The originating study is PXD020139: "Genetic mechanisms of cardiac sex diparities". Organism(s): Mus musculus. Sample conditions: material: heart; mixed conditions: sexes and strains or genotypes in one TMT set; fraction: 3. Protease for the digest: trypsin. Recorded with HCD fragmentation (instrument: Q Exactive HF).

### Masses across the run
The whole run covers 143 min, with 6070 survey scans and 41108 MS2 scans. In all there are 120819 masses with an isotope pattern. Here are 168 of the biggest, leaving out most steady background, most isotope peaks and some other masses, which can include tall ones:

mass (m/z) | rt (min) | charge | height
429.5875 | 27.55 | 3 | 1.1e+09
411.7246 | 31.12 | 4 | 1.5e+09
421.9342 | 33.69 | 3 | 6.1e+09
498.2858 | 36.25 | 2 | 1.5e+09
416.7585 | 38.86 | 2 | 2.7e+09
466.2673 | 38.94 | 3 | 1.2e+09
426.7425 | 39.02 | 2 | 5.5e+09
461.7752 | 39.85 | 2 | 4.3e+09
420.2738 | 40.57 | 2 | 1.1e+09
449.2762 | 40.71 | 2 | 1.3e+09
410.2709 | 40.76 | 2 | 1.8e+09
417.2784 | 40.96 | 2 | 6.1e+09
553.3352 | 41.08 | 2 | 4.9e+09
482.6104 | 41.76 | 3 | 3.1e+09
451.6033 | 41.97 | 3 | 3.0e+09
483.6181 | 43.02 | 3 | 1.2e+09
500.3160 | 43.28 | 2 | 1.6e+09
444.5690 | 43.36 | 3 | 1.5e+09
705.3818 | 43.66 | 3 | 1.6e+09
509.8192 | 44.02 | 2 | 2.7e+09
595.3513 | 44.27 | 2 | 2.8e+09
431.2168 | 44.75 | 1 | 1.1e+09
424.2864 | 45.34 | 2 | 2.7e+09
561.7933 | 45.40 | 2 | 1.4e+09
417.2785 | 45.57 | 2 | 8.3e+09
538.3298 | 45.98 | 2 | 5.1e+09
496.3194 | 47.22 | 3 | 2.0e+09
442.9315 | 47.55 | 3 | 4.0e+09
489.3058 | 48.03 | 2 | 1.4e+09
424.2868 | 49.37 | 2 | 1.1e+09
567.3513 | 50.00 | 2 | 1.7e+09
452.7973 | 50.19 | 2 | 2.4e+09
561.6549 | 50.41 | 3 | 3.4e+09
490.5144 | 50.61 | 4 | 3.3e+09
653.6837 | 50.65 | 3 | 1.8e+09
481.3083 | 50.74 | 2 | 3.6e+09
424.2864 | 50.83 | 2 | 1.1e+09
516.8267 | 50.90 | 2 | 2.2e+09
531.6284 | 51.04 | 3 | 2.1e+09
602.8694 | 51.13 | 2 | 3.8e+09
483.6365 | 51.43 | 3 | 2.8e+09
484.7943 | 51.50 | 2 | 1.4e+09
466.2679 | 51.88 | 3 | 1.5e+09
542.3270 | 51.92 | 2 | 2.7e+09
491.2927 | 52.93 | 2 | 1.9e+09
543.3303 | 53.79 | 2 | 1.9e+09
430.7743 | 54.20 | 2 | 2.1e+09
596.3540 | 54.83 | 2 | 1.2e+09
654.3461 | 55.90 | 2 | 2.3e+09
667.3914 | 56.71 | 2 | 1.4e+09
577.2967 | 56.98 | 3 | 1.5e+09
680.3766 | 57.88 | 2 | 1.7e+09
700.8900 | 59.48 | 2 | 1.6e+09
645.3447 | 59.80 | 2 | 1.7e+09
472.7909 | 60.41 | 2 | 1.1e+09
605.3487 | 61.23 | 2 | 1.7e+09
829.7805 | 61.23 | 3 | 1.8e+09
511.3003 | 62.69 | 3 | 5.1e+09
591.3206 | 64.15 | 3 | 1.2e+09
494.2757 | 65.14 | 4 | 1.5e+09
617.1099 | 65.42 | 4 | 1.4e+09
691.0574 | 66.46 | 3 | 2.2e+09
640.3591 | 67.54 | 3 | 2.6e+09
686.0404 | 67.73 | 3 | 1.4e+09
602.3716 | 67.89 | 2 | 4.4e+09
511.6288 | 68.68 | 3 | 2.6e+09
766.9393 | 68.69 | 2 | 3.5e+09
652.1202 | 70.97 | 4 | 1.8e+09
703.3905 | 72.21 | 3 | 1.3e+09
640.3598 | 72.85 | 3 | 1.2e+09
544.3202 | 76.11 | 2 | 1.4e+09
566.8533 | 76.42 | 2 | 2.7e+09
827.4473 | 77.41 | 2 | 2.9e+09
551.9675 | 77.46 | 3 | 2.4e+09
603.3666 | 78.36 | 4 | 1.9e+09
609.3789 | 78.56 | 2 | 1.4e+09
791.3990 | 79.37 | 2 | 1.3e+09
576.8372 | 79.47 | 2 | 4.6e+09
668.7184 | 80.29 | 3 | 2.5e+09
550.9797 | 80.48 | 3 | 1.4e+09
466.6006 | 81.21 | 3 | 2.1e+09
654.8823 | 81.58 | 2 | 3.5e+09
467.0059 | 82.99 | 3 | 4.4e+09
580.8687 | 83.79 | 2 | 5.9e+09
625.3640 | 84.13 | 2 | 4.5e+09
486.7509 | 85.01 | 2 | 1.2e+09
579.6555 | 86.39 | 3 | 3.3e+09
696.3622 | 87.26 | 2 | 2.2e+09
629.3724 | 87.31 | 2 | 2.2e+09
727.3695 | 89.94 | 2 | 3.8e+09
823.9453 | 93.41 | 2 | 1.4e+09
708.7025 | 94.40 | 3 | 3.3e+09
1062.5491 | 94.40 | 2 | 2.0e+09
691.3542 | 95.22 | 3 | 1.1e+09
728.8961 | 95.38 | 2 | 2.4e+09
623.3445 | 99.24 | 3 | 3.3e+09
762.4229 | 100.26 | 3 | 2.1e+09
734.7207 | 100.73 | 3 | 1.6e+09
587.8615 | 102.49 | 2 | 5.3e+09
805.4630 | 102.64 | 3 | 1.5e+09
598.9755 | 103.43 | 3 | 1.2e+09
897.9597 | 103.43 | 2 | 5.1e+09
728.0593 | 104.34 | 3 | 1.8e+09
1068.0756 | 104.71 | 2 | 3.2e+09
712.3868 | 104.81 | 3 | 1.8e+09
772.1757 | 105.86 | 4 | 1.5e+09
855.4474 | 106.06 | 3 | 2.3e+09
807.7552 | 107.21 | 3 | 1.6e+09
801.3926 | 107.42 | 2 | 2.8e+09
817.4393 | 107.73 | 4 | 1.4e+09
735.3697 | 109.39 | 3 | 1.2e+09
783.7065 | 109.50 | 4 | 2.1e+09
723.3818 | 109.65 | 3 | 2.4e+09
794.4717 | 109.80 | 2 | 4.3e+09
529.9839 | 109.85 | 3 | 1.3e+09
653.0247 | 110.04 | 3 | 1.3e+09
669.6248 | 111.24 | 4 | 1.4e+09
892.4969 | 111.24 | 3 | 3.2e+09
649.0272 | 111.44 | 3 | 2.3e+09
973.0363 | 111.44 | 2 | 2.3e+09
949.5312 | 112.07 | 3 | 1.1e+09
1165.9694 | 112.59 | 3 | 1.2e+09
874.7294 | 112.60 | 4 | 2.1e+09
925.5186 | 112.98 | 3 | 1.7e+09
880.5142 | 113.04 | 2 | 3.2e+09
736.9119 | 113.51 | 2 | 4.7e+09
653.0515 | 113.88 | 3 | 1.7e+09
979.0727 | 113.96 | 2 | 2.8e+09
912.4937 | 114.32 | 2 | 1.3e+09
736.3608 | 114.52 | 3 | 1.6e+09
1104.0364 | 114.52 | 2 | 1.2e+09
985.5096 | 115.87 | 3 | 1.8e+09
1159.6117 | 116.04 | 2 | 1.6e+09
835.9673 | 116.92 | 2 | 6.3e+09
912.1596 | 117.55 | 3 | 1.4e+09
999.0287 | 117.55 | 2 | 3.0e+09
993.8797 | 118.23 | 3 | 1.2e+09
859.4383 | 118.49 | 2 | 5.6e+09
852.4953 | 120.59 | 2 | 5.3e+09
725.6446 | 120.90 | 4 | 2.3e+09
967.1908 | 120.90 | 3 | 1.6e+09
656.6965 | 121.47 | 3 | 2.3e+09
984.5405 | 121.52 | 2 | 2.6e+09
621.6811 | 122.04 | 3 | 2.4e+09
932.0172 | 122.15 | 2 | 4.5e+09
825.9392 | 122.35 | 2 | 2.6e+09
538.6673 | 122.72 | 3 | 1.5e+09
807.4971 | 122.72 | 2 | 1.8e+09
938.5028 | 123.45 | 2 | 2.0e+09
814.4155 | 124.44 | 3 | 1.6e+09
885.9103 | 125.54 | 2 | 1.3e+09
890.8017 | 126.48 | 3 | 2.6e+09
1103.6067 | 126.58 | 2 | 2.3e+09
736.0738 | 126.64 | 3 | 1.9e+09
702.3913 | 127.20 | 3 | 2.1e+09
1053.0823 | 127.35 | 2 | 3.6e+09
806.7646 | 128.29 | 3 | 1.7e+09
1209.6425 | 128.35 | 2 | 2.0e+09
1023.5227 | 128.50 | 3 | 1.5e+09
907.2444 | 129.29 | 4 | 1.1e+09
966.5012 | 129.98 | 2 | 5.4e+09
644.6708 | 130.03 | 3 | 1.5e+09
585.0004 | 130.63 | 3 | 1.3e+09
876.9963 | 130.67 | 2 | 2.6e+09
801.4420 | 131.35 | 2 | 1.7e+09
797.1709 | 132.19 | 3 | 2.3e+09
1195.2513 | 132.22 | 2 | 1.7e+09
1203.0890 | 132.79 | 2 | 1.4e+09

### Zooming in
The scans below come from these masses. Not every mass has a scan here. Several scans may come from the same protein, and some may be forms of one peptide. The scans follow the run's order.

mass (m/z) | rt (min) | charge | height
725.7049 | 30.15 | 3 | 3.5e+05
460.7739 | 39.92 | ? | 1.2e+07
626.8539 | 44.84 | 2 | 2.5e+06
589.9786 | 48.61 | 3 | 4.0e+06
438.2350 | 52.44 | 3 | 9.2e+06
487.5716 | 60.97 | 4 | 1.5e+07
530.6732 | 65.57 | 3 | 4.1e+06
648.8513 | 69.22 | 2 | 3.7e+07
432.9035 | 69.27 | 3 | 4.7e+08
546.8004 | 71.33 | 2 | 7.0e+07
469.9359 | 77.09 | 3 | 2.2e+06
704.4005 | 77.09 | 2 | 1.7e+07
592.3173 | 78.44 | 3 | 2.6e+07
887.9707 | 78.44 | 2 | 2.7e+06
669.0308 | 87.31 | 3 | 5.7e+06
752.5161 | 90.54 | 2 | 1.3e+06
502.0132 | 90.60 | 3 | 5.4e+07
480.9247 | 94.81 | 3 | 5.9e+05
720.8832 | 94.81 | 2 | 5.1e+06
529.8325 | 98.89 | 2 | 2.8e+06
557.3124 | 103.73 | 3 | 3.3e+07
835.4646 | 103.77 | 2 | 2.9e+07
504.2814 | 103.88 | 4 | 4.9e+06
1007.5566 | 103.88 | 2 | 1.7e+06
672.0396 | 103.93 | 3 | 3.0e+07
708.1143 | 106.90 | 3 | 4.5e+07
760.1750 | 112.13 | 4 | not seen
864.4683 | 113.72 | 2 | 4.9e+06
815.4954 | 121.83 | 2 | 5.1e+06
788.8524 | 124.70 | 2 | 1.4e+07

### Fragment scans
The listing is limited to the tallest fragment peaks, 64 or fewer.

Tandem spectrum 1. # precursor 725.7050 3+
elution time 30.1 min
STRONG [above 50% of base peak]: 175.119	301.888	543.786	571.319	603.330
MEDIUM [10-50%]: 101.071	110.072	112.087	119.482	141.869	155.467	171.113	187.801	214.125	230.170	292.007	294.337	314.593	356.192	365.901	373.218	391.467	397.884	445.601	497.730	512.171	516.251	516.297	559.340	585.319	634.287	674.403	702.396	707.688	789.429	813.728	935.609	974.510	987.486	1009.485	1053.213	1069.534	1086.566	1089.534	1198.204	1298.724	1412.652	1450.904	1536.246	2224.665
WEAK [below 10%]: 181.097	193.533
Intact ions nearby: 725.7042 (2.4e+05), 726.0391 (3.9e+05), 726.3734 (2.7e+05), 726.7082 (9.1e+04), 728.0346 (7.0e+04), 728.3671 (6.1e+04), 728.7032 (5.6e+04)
Best match: [+229.1629]-GTQSVSGQDGSSQRPTPTR
ID confidence: 0.99
Other candidates: none found
From: Filamin-A-interacting protein 1 (Filip1, Q9CS72)
Peak annotations: y1 at 175.119, y3 at 373.218, y5 at 571.319, y10 at 1086.566, y10(2+) at 543.786, b3 at 516.297, b4 at 603.330, b5 at 702.396, b6 at 789.429, b8 at 974.510, b9 at 1089.534, y3-NH3 at 356.192, y10-NH3 at 1069.534, b4-H2O at 585.319, a5 at 674.403, immonium Q at 101.071, immonium R-NH3 at 112.087, intact tag at 230.170

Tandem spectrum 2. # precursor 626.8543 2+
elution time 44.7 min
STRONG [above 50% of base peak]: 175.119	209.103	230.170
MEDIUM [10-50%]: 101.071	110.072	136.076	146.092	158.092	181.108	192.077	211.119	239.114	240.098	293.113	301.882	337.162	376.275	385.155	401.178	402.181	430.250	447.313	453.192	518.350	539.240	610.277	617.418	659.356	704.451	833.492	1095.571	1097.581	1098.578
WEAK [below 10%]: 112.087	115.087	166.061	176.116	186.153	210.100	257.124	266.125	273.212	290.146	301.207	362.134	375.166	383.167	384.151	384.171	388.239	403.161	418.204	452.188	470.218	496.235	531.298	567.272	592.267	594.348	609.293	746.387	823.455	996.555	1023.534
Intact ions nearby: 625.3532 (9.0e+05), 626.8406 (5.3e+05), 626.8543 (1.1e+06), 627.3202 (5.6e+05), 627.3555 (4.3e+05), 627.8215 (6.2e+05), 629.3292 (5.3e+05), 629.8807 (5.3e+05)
Best match: [+229.1629]-AETQSMK[+229.1629]
ID confidence: 0.90
Other candidates: none found
From: Filamin-A-interacting protein 1 (Filip1, Q9CS72)
Peak annotations: y1 at 376.275, y3 at 594.348, y5 at 823.455, b1 at 301.207, b2 at 430.250, b3 at 531.298, b4 at 659.356, b5 at 746.387, a1 at 273.212, immonium Q at 101.071, intact tag at 230.170

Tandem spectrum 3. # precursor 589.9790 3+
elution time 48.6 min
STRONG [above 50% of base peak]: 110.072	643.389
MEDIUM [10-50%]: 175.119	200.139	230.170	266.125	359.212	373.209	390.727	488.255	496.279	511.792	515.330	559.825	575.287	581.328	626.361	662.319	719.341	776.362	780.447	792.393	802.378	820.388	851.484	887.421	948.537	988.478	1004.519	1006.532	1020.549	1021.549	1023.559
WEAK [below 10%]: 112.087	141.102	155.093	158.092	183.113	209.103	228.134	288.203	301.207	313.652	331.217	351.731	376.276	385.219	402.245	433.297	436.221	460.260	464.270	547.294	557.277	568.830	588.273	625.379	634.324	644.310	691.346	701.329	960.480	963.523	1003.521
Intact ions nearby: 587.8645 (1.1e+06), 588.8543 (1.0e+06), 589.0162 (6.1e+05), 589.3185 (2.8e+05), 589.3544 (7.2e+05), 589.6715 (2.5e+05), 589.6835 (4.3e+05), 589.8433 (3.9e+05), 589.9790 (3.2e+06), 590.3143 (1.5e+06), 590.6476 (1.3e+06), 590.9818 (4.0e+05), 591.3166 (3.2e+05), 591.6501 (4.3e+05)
Best match: [+229.1629]-EESSGTPAHQLNLR
ID confidence: 0.99
Other candidates: none found
From: Fermitin family homolog 2 (Fermt2, Q8CIB5)
Peak annotations: y1 at 175.119, y2 at 288.203, y3 at 402.245, y4 at 515.330, y5 at 643.389, y6 at 780.447, y6(2+) at 390.727, y7 at 851.484, y8 at 948.537, b1 at 359.212, b2 at 488.255, b3 at 575.287, b4 at 662.319, b5 at 719.341, b6 at 820.388, b8 at 988.478, y1-NH3 at 158.092, y3-NH3 at 385.219, y5-NH3 at 626.361, b3-H2O at 557.277, b4-H2O at 644.310, b5-H2O at 701.329, b6-H2O at 802.378, a1 at 331.217, a2 at 460.260, a3 at 547.294, a4 at 634.324, a5 at 691.346, a6 at 792.393, a8 at 960.480, internal-LN-CO at 200.139, internal-AH at 209.103, internal-LN at 228.134, internal-HQ at 266.125, immonium H at 110.072, immonium R-NH3 at 112.087, intact tag at 230.170

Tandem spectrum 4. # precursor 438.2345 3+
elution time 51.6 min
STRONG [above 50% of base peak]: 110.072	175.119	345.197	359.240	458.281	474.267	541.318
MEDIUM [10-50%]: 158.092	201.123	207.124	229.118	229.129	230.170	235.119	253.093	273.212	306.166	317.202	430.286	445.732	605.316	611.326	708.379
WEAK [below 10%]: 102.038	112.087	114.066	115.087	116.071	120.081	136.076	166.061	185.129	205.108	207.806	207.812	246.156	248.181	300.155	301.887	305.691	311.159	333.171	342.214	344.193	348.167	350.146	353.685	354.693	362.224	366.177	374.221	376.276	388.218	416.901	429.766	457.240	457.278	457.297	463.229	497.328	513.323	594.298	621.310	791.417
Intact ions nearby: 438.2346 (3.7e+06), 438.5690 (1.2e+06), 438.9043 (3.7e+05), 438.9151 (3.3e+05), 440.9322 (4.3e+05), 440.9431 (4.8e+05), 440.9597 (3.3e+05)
Best match: [+229.1629]-DLM[+15.9949]PHDLAR
ID confidence: 0.99
Other candidates: none found
From: Trifunctional enzyme subunit beta, mitochondrial (Hadhb, Q99JY0)
Peak annotations: y1 at 175.119, y2 at 246.156, y3 at 359.240, y4 at 474.267, y5 at 611.326, y5(2+) at 306.166, y6 at 708.379, y6(2+) at 354.693, b1 at 345.197, b2 at 458.281, b3 at 605.316, y1-NH3 at 158.092, y2-NH3 at 229.129, y3-NH3 at 342.214, y4-NH3 at 457.240, y5-NH3 at 594.298, y7-CH4SO at 791.417, b3-CH4SO at 541.318, a1 at 317.202, a2 at 430.286, precursor-CH4SO(3+) at 416.901, internal-LA at 185.129, internal-DL-CO at 201.123, internal-PH-CO at 207.124, internal-DL at 229.118, internal-PH at 235.119, internal-HD at 253.093, internal-DLA at 300.155, internal-PHD at 350.146, internal-HDL at 366.177, internal-PHDL at 463.229, immonium H at 110.072, immonium R-NH3 at 112.087, intact tag at 230.170

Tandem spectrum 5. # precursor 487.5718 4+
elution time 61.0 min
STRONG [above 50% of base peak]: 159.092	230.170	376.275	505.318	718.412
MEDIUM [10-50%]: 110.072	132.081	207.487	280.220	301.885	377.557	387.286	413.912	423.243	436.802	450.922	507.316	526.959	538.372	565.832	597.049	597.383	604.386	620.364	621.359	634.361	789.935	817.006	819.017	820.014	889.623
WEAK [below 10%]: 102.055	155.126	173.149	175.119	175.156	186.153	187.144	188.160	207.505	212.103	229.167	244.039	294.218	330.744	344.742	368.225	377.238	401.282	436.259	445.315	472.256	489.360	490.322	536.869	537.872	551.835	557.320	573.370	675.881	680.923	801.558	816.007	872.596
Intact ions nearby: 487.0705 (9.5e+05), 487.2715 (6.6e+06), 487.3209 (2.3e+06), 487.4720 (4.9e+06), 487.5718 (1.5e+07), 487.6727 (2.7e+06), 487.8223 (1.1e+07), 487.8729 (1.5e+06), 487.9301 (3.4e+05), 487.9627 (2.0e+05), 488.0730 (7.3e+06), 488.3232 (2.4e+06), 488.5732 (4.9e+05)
Best match: [+229.1629]-K[+229.1629]TLAK[+229.1629]PNMK[+229.1629]
ID confidence: 0.99
Other candidates: none found
From: Trifunctional enzyme subunit beta, mitochondrial (Hadhb, Q99JY0)
Peak annotations: y1 at 376.275, y2 at 507.316, y3 at 621.359, y4 at 718.412, y8(2+) at 680.923, b1(2+) at 294.218, b2(2+) at 344.742, b3 at 801.558, b3(2+) at 401.282, b4 at 872.596, b4(2+) at 436.802, intact tag at 230.170

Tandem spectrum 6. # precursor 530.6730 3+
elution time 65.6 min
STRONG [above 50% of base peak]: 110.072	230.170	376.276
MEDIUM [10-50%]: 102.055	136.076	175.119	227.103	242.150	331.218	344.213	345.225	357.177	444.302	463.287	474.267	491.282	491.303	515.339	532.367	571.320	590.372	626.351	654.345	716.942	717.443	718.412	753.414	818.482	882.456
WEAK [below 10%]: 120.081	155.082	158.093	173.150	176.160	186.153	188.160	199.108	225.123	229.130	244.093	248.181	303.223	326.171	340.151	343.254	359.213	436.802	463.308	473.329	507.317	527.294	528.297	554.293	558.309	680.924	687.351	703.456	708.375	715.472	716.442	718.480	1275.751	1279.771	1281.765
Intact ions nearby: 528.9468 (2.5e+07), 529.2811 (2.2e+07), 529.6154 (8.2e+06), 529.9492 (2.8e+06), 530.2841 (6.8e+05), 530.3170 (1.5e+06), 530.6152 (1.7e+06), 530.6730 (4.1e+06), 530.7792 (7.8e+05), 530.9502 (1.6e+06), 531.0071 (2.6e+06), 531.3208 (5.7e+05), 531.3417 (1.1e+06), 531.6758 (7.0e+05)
Against scan 5, this peptide measures about 357.26 Da lighter. Shared peaks include scan 5's y1, y2 and y4. Shifted by that mass: that scan's b3 to 444.302 (b2 here), b4 to 515.339 (b3 here).
Best match: [+229.1629]-TLAK[+229.1629]PNMK[+229.1629]
ID confidence: 0.99
Other candidates: none found
From: Trifunctional enzyme subunit beta, mitochondrial (Hadhb, Q99JY0)
Peak annotations: y1 at 376.276, y2 at 507.317, y4 at 718.412, b1 at 331.218, b2 at 444.302, b3 at 515.339, b4(2+) at 436.802, a1 at 303.223, intact tag at 230.170

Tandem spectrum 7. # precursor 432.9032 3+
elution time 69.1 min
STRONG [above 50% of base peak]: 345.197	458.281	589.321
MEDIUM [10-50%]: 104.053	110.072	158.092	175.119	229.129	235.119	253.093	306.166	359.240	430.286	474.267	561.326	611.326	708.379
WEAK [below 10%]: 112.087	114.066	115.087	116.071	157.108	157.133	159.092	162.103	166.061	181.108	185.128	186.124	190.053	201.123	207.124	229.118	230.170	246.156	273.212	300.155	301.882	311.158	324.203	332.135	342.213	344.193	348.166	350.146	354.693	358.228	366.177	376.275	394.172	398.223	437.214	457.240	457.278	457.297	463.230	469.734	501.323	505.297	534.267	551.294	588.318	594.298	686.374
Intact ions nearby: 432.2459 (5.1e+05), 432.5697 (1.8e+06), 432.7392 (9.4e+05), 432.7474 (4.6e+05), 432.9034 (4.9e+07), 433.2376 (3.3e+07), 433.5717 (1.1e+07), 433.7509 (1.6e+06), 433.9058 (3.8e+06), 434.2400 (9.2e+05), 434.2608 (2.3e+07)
Relative to scan 4, this peptide measures about 15.99 Da lighter. Recurring here: scan 4's y1, y2, y3, y4, y5, y5(2+), y6 and y6(2+). Moved by the same mass: that scan's b3 to 589.321.
Best match: [+229.1629]-DLMPHDLAR
ID confidence: 0.99
Other candidates: none found
From: Trifunctional enzyme subunit beta, mitochondrial (Hadhb, Q99JY0)
Peak annotations: y1 at 175.119, y2 at 246.156, y3 at 359.240, y4 at 474.267, y5 at 611.326, y5(2+) at 306.166, y6 at 708.379, y6(2+) at 354.693, b1 at 345.197, b2 at 458.281, b3 at 589.321, b4 at 686.374, b6(2+) at 469.734, y1-H2O at 157.108, y1-NH3 at 158.092, y2-NH3 at 229.129, y3-NH3 at 342.213, y4-NH3 at 457.240, y5-NH3 at 594.298, a2 at 430.286, a3 at 561.326, internal-LA-CO at 157.133, internal-LA at 185.128, internal-DL-CO at 201.123, internal-PH-CO at 207.124, internal-DL at 229.118, internal-PH at 235.119, internal-HD at 253.093, internal-DLA at 300.155, internal-PHD at 350.146, internal-HDL at 366.177, internal-HDLA at 437.214, internal-PHDL at 463.230, internal-PHDLA at 534.267, immonium M at 104.053, immonium H at 110.072, immonium R-NH3 at 112.087, intact tag at 230.170

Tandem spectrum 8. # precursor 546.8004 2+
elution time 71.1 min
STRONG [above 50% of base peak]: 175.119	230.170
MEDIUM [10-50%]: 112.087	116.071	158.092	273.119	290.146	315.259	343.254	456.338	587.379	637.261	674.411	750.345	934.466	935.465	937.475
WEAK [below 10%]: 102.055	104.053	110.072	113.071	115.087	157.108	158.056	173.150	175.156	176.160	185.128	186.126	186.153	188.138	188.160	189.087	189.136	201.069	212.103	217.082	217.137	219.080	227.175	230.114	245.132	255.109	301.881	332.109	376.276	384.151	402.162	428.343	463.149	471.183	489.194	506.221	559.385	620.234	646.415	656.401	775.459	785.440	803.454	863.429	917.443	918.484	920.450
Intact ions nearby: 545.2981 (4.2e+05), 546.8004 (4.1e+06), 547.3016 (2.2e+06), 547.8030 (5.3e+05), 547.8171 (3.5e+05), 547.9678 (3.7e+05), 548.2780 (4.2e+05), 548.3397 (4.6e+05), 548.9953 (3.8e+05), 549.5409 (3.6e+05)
Best match: [+229.1629]-LIMSEDR
ID confidence: 0.99
Other candidates: none found
From: Trifunctional enzyme subunit beta, mitochondrial (Hadhb, Q99JY0)
Peak annotations: y1 at 175.119, y2 at 290.146, y4 at 506.221, y5 at 637.261, y6 at 750.345, b1 at 343.254, b2 at 456.338, b3 at 587.379, b4 at 674.411, b5 at 803.454, b6 at 918.484, y1-H2O at 157.108, y1-NH3 at 158.092, y2-NH3 at 273.119, y3-NH3 at 402.162, y4-NH3 at 489.194, y5-NH3 at 620.234, b4-H2O at 656.401, b5-H2O at 785.440, a1 at 315.259, a2 at 428.343, a3 at 559.385, a4 at 646.415, a5 at 775.459, internal-SE-CO at 189.087, internal-MS-H2O at 201.069, internal-SE at 217.082, internal-IM-CO at 217.137, internal-MS at 219.080, internal-IM at 245.132, internal-SED at 332.109, internal-MSED at 463.149, immonium E at 102.055, immonium M at 104.053, immonium R-NH3 at 112.087, intact tag at 230.170

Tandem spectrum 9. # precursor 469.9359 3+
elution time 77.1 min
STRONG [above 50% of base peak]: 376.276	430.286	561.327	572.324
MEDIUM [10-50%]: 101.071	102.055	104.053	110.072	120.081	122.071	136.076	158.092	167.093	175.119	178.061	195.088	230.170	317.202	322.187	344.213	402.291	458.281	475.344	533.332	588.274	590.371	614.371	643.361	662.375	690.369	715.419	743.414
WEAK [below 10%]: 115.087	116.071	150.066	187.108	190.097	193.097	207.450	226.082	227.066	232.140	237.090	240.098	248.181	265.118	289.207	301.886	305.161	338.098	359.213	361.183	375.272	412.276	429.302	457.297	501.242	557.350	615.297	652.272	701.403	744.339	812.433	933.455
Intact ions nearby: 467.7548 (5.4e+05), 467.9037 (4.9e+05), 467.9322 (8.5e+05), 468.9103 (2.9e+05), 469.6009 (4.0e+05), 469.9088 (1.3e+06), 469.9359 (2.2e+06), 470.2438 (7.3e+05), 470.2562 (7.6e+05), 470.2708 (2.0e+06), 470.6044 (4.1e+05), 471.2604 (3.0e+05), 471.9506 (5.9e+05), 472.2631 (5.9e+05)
Best match: [+229.1629]-SLMEQDVK[+229.1629]
ID confidence: 0.99
Other candidates: none found
From: Fermitin family homolog 2 (Fermt2, Q8CIB5)
Peak annotations: y1 at 376.276, y2 at 475.344, y3 at 590.371, b1 at 317.202, b2 at 430.286, b3 at 561.327, b4 at 690.369, b6 at 933.455, y4-NH3 at 701.403, b2-H2O at 412.276, a1 at 289.207, a2 at 402.291, a3 at 533.332, a4 at 662.375, immonium Q at 101.071, immonium E at 102.055, immonium M at 104.053, intact tag at 230.170
Likely also present: [+229.1629]-NIDALSGM[+15.9949]EGR/3 at m/z 469.91, with y1 at 175.119, y2 at 232.140, y3 at 361.183, b2 at 457.297, b3 at 572.324, b4 at 643.361, y6 at 652.272

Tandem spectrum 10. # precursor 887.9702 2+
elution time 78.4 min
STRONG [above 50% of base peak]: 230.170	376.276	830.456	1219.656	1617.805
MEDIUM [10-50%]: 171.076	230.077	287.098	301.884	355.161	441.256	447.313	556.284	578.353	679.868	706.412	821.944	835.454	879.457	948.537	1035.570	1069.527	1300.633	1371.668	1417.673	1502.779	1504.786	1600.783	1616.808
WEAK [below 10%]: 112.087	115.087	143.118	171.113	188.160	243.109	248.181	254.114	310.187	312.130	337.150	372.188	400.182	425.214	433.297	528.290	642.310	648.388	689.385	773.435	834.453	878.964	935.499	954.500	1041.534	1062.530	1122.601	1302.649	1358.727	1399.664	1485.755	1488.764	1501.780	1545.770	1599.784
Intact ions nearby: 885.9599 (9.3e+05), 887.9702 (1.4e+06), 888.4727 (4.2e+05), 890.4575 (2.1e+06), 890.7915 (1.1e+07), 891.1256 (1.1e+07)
Best match: DNGIRPSSLEQMAK[+229.1629]
ID confidence: 0.99
Other candidates: none found
From: Trifunctional enzyme subunit beta, mitochondrial (Hadhb, Q99JY0)
Peak annotations: y1 at 376.276, y2 at 447.313, y3 at 578.353, y4 at 706.412, y5 at 835.454, y6 at 948.537, y7 at 1035.570, y8 at 1122.601, y9 at 1219.656, y12(2+) at 773.435, y13(2+) at 830.456, b2 at 230.077, b3 at 287.098, b4 at 400.182, b5 at 556.284, b10 at 1069.527, b13 at 1399.664, y4-NH3 at 689.385, y10-NH3 at 1358.727, y10-NH3(2+) at 679.868, y13-NH3(2+) at 821.944, a4 at 372.188, a5 at 528.290, a10 at 1041.534, a13 at 1371.668, precursor-H2O(2+) at 878.964, precursor-NH3(2+) at 879.457, internal-GI-CO at 143.118, internal-GI at 171.113, internal-NGIR at 441.256, internal-PSSLEQ at 642.310, immonium R-NH3 at 112.087, intact tag at 230.170

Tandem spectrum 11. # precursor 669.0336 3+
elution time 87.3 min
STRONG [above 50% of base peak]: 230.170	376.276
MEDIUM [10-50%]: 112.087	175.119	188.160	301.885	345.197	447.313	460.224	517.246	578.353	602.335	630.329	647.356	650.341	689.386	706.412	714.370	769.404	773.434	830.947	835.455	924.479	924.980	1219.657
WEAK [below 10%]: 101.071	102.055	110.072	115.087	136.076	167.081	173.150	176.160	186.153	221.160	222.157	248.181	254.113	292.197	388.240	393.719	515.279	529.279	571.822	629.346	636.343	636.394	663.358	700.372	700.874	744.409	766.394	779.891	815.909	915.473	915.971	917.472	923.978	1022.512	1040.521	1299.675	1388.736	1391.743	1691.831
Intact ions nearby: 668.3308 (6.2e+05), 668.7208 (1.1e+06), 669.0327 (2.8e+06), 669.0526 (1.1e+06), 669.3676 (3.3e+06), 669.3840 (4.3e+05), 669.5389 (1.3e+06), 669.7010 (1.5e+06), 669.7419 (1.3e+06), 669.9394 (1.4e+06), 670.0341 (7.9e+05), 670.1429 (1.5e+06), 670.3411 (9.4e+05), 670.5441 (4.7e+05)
Compared with scan 10, this peptide measures about 230.15 Da heavier. The peaks in common include scan 10's y1, y2, y3, y4, y5, y9 and y12(2+). Shifted by that mass: that scan's b2 to 460.224, b3 to 517.246, b4 to 630.329, b10 to 1299.675.
Best match: [+229.1629]-DN[+0.9840]GIRPSSLEQMAK[+229.1629]
ID confidence: 0.99
Other candidates: none found
From: Trifunctional enzyme subunit beta, mitochondrial (Hadhb, Q99JY0)
Peak annotations: y1 at 376.276, y2 at 447.313, y3 at 578.353, y4 at 706.412, y5 at 835.455, y9 at 1219.657, y12(2+) at 773.434, y13(2+) at 830.947, b1 at 345.197, b2 at 460.224, b3 at 517.246, b4 at 630.329, b5(2+) at 393.719, b8(2+) at 529.279, b10 at 1299.675, b10(2+) at 650.341, b11(2+) at 714.370, b12(2+) at 779.891, y4-NH3 at 689.386, b5-NH3 at 769.404, b8-NH3 at 1040.521, a4 at 602.335, precursor-NH3(3+) at 663.358, immonium Q at 101.071, immonium E at 102.055, immonium R-NH3 at 112.087, intact tag at 230.170

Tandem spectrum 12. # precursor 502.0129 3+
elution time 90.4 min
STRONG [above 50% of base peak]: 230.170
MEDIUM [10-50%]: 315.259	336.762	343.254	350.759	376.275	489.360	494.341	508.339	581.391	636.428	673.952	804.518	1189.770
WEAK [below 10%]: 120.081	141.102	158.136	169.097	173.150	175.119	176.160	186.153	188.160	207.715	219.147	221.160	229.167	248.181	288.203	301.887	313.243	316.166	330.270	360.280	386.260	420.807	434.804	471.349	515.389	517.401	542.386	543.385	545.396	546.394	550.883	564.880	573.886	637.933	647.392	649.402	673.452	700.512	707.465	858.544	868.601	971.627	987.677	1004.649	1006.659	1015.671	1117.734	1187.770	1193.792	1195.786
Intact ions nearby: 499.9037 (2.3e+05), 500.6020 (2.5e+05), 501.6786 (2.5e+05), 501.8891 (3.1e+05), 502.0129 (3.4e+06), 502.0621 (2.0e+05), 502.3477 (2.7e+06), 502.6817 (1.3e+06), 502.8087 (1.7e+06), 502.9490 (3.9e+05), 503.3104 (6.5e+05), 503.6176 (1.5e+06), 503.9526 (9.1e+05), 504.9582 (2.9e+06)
Best match: [+229.1629]-LK[+229.1629]PAFIK[+229.1629]
ID confidence: 0.99
Other candidates: none found
From: Trifunctional enzyme subunit beta, mitochondrial (Hadhb, Q99JY0)
Peak annotations: y1 at 376.275, y2 at 489.360, y3 at 636.428, y4 at 707.465, y5 at 804.518, y6(2+) at 581.391, b1 at 343.254, b2 at 700.512, b2(2+) at 350.759, b4 at 868.601, b4(2+) at 434.804, b5 at 1015.671, b5(2+) at 508.339, b6(2+) at 564.880, y2-H2O at 471.349, a1 at 315.259, a5 at 987.677, internal-PAF at 316.166, immonium F at 120.081, intact tag at 230.170

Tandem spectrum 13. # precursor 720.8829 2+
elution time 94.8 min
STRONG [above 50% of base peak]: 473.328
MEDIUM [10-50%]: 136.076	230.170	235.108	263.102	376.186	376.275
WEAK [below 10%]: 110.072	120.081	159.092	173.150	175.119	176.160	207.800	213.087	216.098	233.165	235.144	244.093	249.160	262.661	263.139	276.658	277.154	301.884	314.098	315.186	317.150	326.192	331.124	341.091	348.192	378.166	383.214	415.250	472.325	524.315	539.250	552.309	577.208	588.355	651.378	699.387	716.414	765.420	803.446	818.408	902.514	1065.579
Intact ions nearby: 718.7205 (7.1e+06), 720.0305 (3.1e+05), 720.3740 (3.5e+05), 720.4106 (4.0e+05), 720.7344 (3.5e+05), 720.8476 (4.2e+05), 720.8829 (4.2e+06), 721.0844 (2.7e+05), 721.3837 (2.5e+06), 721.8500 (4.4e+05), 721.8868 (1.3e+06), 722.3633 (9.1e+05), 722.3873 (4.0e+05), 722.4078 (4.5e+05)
Best match: DFIYVSQDPK[+229.1629]
ID confidence: 0.99
Other candidates: none found
From: Trifunctional enzyme subunit beta, mitochondrial (Hadhb, Q99JY0)
Peak annotations: y1 at 376.275, y2 at 473.328, y3 at 588.355, y4 at 716.414, y5 at 803.446, y6 at 902.514, y7 at 1065.579, b2 at 263.102, b3 at 376.186, b4 at 539.250, y4-NH3 at 699.387, a2 at 235.108, a3 at 348.192, internal-DP at 213.087, internal-SQ at 216.098, internal-YV-CO at 235.144, internal-QD at 244.093, internal-IY-CO at 249.160, internal-YV at 263.139, internal-IY at 277.154, internal-SQD at 331.124, immonium F at 120.081, immonium Y at 136.076, intact tag at 230.170

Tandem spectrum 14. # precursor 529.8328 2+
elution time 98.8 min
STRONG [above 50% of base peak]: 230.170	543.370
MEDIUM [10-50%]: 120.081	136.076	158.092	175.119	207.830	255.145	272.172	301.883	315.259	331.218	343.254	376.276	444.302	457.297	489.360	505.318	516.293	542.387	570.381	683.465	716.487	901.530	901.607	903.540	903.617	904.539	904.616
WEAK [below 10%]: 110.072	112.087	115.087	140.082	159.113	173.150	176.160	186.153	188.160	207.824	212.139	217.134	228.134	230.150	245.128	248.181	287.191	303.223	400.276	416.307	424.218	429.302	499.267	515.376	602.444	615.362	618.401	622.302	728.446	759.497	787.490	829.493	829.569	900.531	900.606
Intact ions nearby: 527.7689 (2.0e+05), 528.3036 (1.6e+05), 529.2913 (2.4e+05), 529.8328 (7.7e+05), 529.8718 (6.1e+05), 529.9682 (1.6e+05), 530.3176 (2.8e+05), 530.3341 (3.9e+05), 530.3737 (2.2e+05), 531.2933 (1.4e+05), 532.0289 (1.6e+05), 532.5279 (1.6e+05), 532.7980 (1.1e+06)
Best match: [+229.1629]-TLVPFPR
ID confidence: 0.90
Other candidates: none found
From: Decreased expression in renal and prostate cancer protein (Derpc, P0CG14)
Peak annotations: y1 at 175.119, y2 at 272.172, y4 at 516.293, y5 at 615.362, y6 at 728.446, b1 at 331.218, b2 at 444.302, b3 at 543.370, b5 at 787.490, y1-NH3 at 158.092, y2-NH3 at 255.145, y4-NH3 at 499.267, a1 at 303.223, a2 at 416.307, a3 at 515.376, a5 at 759.497, immonium R-NH3 at 112.087, immonium F at 120.081, intact tag at 230.170

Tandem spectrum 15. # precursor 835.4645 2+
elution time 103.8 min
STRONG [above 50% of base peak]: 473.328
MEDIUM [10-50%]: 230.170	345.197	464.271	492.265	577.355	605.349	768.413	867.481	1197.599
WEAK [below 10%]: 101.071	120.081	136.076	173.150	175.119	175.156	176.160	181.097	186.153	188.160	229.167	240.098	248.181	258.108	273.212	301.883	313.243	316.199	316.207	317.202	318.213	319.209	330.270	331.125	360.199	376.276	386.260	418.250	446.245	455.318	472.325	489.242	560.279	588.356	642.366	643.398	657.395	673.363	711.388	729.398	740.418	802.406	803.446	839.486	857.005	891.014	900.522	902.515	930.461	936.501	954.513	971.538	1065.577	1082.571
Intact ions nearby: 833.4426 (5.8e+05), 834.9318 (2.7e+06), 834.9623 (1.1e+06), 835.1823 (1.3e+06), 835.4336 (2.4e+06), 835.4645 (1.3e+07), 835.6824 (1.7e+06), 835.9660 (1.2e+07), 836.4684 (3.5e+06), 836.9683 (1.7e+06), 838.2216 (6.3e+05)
Relative to scan 13, this peptide measures about 229.16 Da heavier. The peaks in common include that scan's y1, y2, y3, y5, y6 and y7. Shifted by that mass: scan 13's b2 to 492.265, b3 to 605.349, b4 to 768.413.
Best match: [+229.1629]-DFIYVSQDPK[+229.1629]
ID confidence: 0.99
Other candidates: none found
From: Trifunctional enzyme subunit beta, mitochondrial (Hadhb, Q99JY0)
Peak annotations: y1 at 376.276, y2 at 473.328, y3 at 588.356, y5 at 803.446, y6 at 902.515, y7 at 1065.577, b1 at 345.197, b2 at 492.265, b3 at 605.349, b4 at 768.413, b5 at 867.481, b6 at 954.513, b7 at 1082.571, b8 at 1197.599, y2-H2O at 455.318, b6-H2O at 936.501, a1 at 317.202, a2 at 464.271, a3 at 577.355, a4 at 740.418, a5 at 839.486, internal-SQD at 331.125, immonium Q at 101.071, immonium F at 120.081, immonium Y at 136.076, intact tag at 230.170

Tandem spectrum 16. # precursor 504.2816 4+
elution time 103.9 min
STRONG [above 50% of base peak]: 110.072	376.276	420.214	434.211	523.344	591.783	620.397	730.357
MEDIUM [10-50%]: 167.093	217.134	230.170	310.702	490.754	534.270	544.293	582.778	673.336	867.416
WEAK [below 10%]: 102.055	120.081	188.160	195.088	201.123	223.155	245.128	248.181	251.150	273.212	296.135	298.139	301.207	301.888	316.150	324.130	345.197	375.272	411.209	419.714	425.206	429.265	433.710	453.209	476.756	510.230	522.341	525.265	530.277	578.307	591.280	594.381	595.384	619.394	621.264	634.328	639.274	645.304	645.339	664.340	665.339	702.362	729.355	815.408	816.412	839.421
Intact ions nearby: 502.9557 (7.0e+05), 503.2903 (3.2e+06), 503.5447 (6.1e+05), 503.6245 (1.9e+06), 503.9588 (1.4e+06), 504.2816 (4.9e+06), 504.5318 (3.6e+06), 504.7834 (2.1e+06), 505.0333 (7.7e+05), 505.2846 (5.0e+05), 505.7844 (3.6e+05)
Best match: [+229.1629]-AQDEGHLSDIVPFK[+229.1629]
ID confidence: 0.99
Other candidates: none found
From: Trifunctional enzyme subunit beta, mitochondrial (Hadhb, Q99JY0)
Peak annotations: y1 at 376.276, y2 at 523.344, y3 at 620.397, y3(2+) at 310.702, b1 at 301.207, b2 at 429.265, b3 at 544.293, b4 at 673.336, b5 at 730.357, b6 at 867.416, b6(2+) at 434.211, b7(2+) at 490.754, b8(2+) at 534.270, b9(2+) at 591.783, b6-H2O(2+) at 425.206, b8-H2O(2+) at 525.265, b9-H2O(2+) at 582.778, a1 at 273.212, a4 at 645.339, a5 at 702.362, a6 at 839.421, internal-GH-CO at 167.093, internal-GH at 195.088, internal-LS at 201.123, internal-PF-CO at 217.134, internal-HL-CO at 223.155, internal-PF at 245.128, internal-HL at 251.150, internal-LSD-H2O at 298.139, internal-LSD at 316.150, internal-EGH at 324.130, internal-HLSD at 453.209, immonium E at 102.055, immonium H at 110.072, immonium F at 120.081, intact tag at 230.170

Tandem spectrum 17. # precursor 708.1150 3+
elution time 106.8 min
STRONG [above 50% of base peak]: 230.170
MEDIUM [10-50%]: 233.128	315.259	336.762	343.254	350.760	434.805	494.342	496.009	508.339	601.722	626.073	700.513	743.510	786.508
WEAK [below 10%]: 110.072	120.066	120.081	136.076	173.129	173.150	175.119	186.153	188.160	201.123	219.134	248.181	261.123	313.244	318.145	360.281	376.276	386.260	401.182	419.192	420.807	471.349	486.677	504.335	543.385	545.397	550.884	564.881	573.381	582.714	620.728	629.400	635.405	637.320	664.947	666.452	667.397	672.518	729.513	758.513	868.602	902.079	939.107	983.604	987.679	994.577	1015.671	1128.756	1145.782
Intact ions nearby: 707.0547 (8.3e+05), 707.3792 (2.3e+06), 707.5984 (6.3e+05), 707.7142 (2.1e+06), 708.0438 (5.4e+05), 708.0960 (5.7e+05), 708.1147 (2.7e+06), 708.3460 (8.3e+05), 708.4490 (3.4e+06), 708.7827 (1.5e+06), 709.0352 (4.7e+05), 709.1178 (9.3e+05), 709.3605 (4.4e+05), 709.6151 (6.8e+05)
Compared with scan 12, this peptide measures about 618.31 Da heavier. Shared peaks include that scan's b1, b2, b2(2+), b4, b4(2+), b5, b5(2+) and b6(2+). Moved by the same mass: scan 12's y1 to 994.577 (y7 here).
Best match: [+229.1629]-LK[+229.1629]PAFIK[+229.1629]PYGTVT
ID confidence: 0.99
Other candidates: none found
From: Trifunctional enzyme subunit beta, mitochondrial (Hadhb, Q99JY0)
Peak annotations: y1 at 120.066, y2 at 219.134, y6 at 637.320, y7 at 994.577, b1 at 343.254, b2 at 700.513, b2(2+) at 350.760, b4 at 868.602, b4(2+) at 434.805, b5 at 1015.671, b5(2+) at 508.339, b6 at 1128.756, b6(2+) at 564.881, b7(2+) at 743.510, b10(2+) at 902.079, y2-H2O at 201.123, a1 at 315.259, a2 at 672.518, a5 at 987.679, internal-PYG at 318.145, internal-PYGT at 419.192, internal-PAFIK[+229.1629] at 786.508, immonium F at 120.081, immonium Y at 136.076, intact tag at 230.170

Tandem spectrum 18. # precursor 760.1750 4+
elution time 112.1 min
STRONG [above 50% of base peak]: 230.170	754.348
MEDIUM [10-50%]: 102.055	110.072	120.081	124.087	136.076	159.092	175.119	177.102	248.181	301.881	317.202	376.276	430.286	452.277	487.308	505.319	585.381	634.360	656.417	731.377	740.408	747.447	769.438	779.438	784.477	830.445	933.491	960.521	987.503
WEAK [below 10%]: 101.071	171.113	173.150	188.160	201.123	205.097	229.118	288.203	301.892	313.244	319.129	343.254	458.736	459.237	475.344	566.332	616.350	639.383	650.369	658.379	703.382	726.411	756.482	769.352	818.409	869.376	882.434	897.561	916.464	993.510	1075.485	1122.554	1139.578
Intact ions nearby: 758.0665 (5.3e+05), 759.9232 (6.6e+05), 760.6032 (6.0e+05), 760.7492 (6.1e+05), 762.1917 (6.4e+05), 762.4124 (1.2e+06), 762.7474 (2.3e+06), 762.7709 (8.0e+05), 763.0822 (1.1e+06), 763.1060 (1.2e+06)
Best match: [+229.1629]-SIGEDVYEK[+229.1629]PISELDRLEEK[+229.1629] via the M+1 peak
ID confidence: 0.99
Other candidates: none found
From: Filamin-A-interacting protein 1 (Filip1, Q9CS72)
Peak annotations: y1 at 376.276, y2 at 505.319, y3 at 634.360, y4 at 747.447, y5(2+) at 452.277, y7(2+) at 566.332, y11(2+) at 779.438, y15(3+) at 769.438, b1 at 317.202, b2 at 430.286, b3 at 487.308, b4 at 616.350, b5 at 731.377, b6 at 830.445, b7 at 993.510, b8 at 1122.554, b9(2+) at 740.408, a5 at 703.382, internal-YEK[+229.1629] at 650.369, immonium E at 102.055, immonium Y at 136.076, intact tag at 230.170

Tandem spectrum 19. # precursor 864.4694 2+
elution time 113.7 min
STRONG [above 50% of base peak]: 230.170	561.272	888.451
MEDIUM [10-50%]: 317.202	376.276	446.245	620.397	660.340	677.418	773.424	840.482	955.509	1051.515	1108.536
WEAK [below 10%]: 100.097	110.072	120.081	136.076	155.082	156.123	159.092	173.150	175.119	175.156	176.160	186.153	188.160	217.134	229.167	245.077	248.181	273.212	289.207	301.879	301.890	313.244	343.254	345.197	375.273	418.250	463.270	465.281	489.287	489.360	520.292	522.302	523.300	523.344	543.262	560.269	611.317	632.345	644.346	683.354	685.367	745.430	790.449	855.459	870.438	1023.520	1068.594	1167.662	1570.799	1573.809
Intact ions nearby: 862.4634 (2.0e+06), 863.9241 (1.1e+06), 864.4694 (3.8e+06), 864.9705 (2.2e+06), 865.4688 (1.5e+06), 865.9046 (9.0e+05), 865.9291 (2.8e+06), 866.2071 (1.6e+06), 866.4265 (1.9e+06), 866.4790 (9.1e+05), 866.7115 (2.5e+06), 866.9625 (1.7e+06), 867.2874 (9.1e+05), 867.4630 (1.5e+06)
Best match: [+229.1629]-SEDVLDYGPFK[+229.1629]
ID confidence: 0.99
Other candidates: none found
From: Dolichyl-diphosphooligosaccharide--protein glycosyltransferase subunit 1 (Rpn1, Q91YQ5)
Peak annotations: y1 at 376.276, y2 at 523.344, y3 at 620.397, y4 at 677.418, y5 at 840.482, y6 at 955.509, y7 at 1068.594, y8 at 1167.662, b1 at 317.202, b2 at 446.245, b3 at 561.272, b4 at 660.340, b5 at 773.424, b6 at 888.451, b7 at 1051.515, b8 at 1108.536, b3-H2O at 543.262, b6-H2O at 870.438, a1 at 289.207, a2 at 418.250, a4 at 632.345, a5 at 745.430, a7 at 1023.520, precursor-H2O(2+) at 855.459, internal-GP at 155.082, internal-ED at 245.077, immonium F at 120.081, immonium Y at 136.076, intact tag at 230.170

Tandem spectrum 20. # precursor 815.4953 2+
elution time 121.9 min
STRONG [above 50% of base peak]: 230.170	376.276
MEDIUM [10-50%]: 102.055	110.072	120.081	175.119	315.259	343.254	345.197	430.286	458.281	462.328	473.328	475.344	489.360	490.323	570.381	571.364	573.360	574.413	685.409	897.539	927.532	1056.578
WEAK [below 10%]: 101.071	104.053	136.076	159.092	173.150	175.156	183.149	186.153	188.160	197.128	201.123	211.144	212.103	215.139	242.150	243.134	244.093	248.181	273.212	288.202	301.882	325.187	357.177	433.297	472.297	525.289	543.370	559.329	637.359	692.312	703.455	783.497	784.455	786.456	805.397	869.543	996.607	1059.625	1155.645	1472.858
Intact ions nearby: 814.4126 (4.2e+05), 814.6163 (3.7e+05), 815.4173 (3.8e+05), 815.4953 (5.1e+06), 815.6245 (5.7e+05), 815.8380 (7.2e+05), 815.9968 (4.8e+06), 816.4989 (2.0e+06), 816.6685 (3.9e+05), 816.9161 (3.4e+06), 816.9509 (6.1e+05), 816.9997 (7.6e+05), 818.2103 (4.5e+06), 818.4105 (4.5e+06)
Best match: [+229.1629]-DLLNELEVVK[+229.1629]
ID confidence: 0.99
Other candidates: none found
From: Filamin-A-interacting protein 1 (Filip1, Q9CS72)
Peak annotations: y1 at 376.276, y2 at 475.344, y3 at 574.413, y4 at 703.455, y7 at 1059.625, b1 at 345.197, b2 at 458.281, b3 at 571.364, b4 at 685.409, b6 at 927.532, b7 at 1056.578, b8 at 1155.645, a2 at 430.286, a3 at 543.370, internal-LNE at 357.177, immonium E at 102.055, intact tag at 230.170

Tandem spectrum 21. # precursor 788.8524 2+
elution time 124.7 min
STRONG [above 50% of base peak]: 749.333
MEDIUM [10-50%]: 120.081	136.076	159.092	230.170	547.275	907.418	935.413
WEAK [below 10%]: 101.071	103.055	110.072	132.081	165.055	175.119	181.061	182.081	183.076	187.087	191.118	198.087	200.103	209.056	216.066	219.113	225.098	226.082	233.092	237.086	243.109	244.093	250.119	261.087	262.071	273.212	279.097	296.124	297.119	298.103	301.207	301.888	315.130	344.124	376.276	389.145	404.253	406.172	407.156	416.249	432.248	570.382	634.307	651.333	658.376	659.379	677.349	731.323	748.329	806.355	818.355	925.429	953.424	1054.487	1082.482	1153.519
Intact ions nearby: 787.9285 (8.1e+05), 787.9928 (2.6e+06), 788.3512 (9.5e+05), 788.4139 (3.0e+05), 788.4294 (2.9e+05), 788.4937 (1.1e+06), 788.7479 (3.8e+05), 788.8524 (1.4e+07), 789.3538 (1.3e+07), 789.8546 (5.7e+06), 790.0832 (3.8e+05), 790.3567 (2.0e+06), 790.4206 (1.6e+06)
Best match: [+229.1629]-AMDSDWFAQNY
ID confidence: 0.99
Other candidates: none found
From: Trifunctional enzyme subunit beta, mitochondrial (Hadhb, Q99JY0)
Peak annotations: y1 at 182.081, y2 at 296.124, b1 at 301.207, b2 at 432.248, b3 at 547.275, b4 at 634.307, b5 at 749.333, b6 at 935.413, b7 at 1082.482, b8 at 1153.519, y2-NH3 at 279.097, y3-H2O at 406.172, y3-NH3 at 407.156, b5-H2O at 731.323, a1 at 273.212, a2 at 404.253, a6 at 907.418, a7 at 1054.487, internal-FA-CO at 191.118, internal-AQ at 200.103, internal-FA at 219.113, internal-QN at 243.109, internal-SDW at 389.145, immonium Q at 101.071, immonium F at 120.081, immonium Y at 136.076, immonium W at 159.092, intact tag at 230.170

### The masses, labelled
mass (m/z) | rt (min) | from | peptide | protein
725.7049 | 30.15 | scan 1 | [+229.1629]-GTQSVSGQDGSSQRPTPTR | Filip1
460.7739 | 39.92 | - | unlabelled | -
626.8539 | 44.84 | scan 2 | [+229.1629]-AETQSMK[+229.1629] | Filip1
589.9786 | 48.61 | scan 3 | [+229.1629]-EESSGTPAHQLNLR | Fermt2
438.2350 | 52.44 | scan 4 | [+229.1629]-DLM[+15.9949]PHDLAR | Hadhb
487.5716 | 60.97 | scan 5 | [+229.1629]-K[+229.1629]TLAK[+229.1629]PNMK[+229.1629] | Hadhb
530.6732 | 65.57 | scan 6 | [+229.1629]-TLAK[+229.1629]PNMK[+229.1629] | Hadhb
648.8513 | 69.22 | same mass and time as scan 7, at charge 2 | [+229.1629]-DLMPHDLAR | Hadhb
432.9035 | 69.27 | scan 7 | [+229.1629]-DLMPHDLAR | Hadhb
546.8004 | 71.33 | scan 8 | [+229.1629]-LIMSEDR | Hadhb
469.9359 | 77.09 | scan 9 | [+229.1629]-SLMEQDVK[+229.1629] | Fermt2
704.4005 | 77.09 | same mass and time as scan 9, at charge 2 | [+229.1629]-SLMEQDVK[+229.1629] | Fermt2
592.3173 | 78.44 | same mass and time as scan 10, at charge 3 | DNGIRPSSLEQMAK[+229.1629] | Hadhb
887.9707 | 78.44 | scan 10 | DNGIRPSSLEQMAK[+229.1629] | Hadhb
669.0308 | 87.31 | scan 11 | [+229.1629]-DN[+0.9840]GIRPSSLEQMAK[+229.1629] | Hadhb
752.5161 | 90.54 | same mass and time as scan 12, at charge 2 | [+229.1629]-LK[+229.1629]PAFIK[+229.1629] | Hadhb
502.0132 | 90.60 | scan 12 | [+229.1629]-LK[+229.1629]PAFIK[+229.1629] | Hadhb
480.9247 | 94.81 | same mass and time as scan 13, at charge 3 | DFIYVSQDPK[+229.1629] | Hadhb
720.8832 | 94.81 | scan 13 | DFIYVSQDPK[+229.1629] | Hadhb
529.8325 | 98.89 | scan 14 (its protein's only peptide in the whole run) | [+229.1629]-TLVPFPR | Derpc (rests on one peptide)
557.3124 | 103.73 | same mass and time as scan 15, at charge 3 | [+229.1629]-DFIYVSQDPK[+229.1629] | Hadhb
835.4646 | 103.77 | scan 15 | [+229.1629]-DFIYVSQDPK[+229.1629] | Hadhb
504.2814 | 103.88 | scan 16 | [+229.1629]-AQDEGHLSDIVPFK[+229.1629] | Hadhb
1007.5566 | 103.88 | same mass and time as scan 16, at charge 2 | [+229.1629]-AQDEGHLSDIVPFK[+229.1629] | Hadhb
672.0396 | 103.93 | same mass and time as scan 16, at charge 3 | [+229.1629]-AQDEGHLSDIVPFK[+229.1629] | Hadhb
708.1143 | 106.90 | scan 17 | [+229.1629]-LK[+229.1629]PAFIK[+229.1629]PYGTVT | Hadhb
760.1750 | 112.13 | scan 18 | [+229.1629]-SIGEDVYEK[+229.1629]PISELDRLEEK[+229.1629] via the M+1 peak | Filip1
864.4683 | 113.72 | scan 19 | [+229.1629]-SEDVLDYGPFK[+229.1629] | Rpn1
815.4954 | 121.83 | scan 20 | [+229.1629]-DLLNELEVVK[+229.1629] | Filip1
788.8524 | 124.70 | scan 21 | [+229.1629]-AMDSDWFAQNY | Hadhb

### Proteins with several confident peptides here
- Scans 1, 2, 18 and 20: 4 peptides of Filamin-A-interacting protein 1 (Filip1, Q9CS72). These scans cover residues 138-157, 465-474, 1142-1160 and 1189-1195 of its 1214 residues.
- Scans 3 and 9: 2 peptides of Fermitin family homolog 2 (Fermt2, Q8CIB5). These scans cover residues 258-265 and 411-424 of its 680 residues.
- Scans 4, 5, 6, 7, 8, 10, 11, 12, 13, 15, 16, 17 and 21: 10 peptides of Trifunctional enzyme subunit beta, mitochondrial (Hadhb, Q99JY0). These scans cover residues 45-53, 74-82, 256-269, 279-305, 320-326, 340-349 and 393-403 of its 475 residues.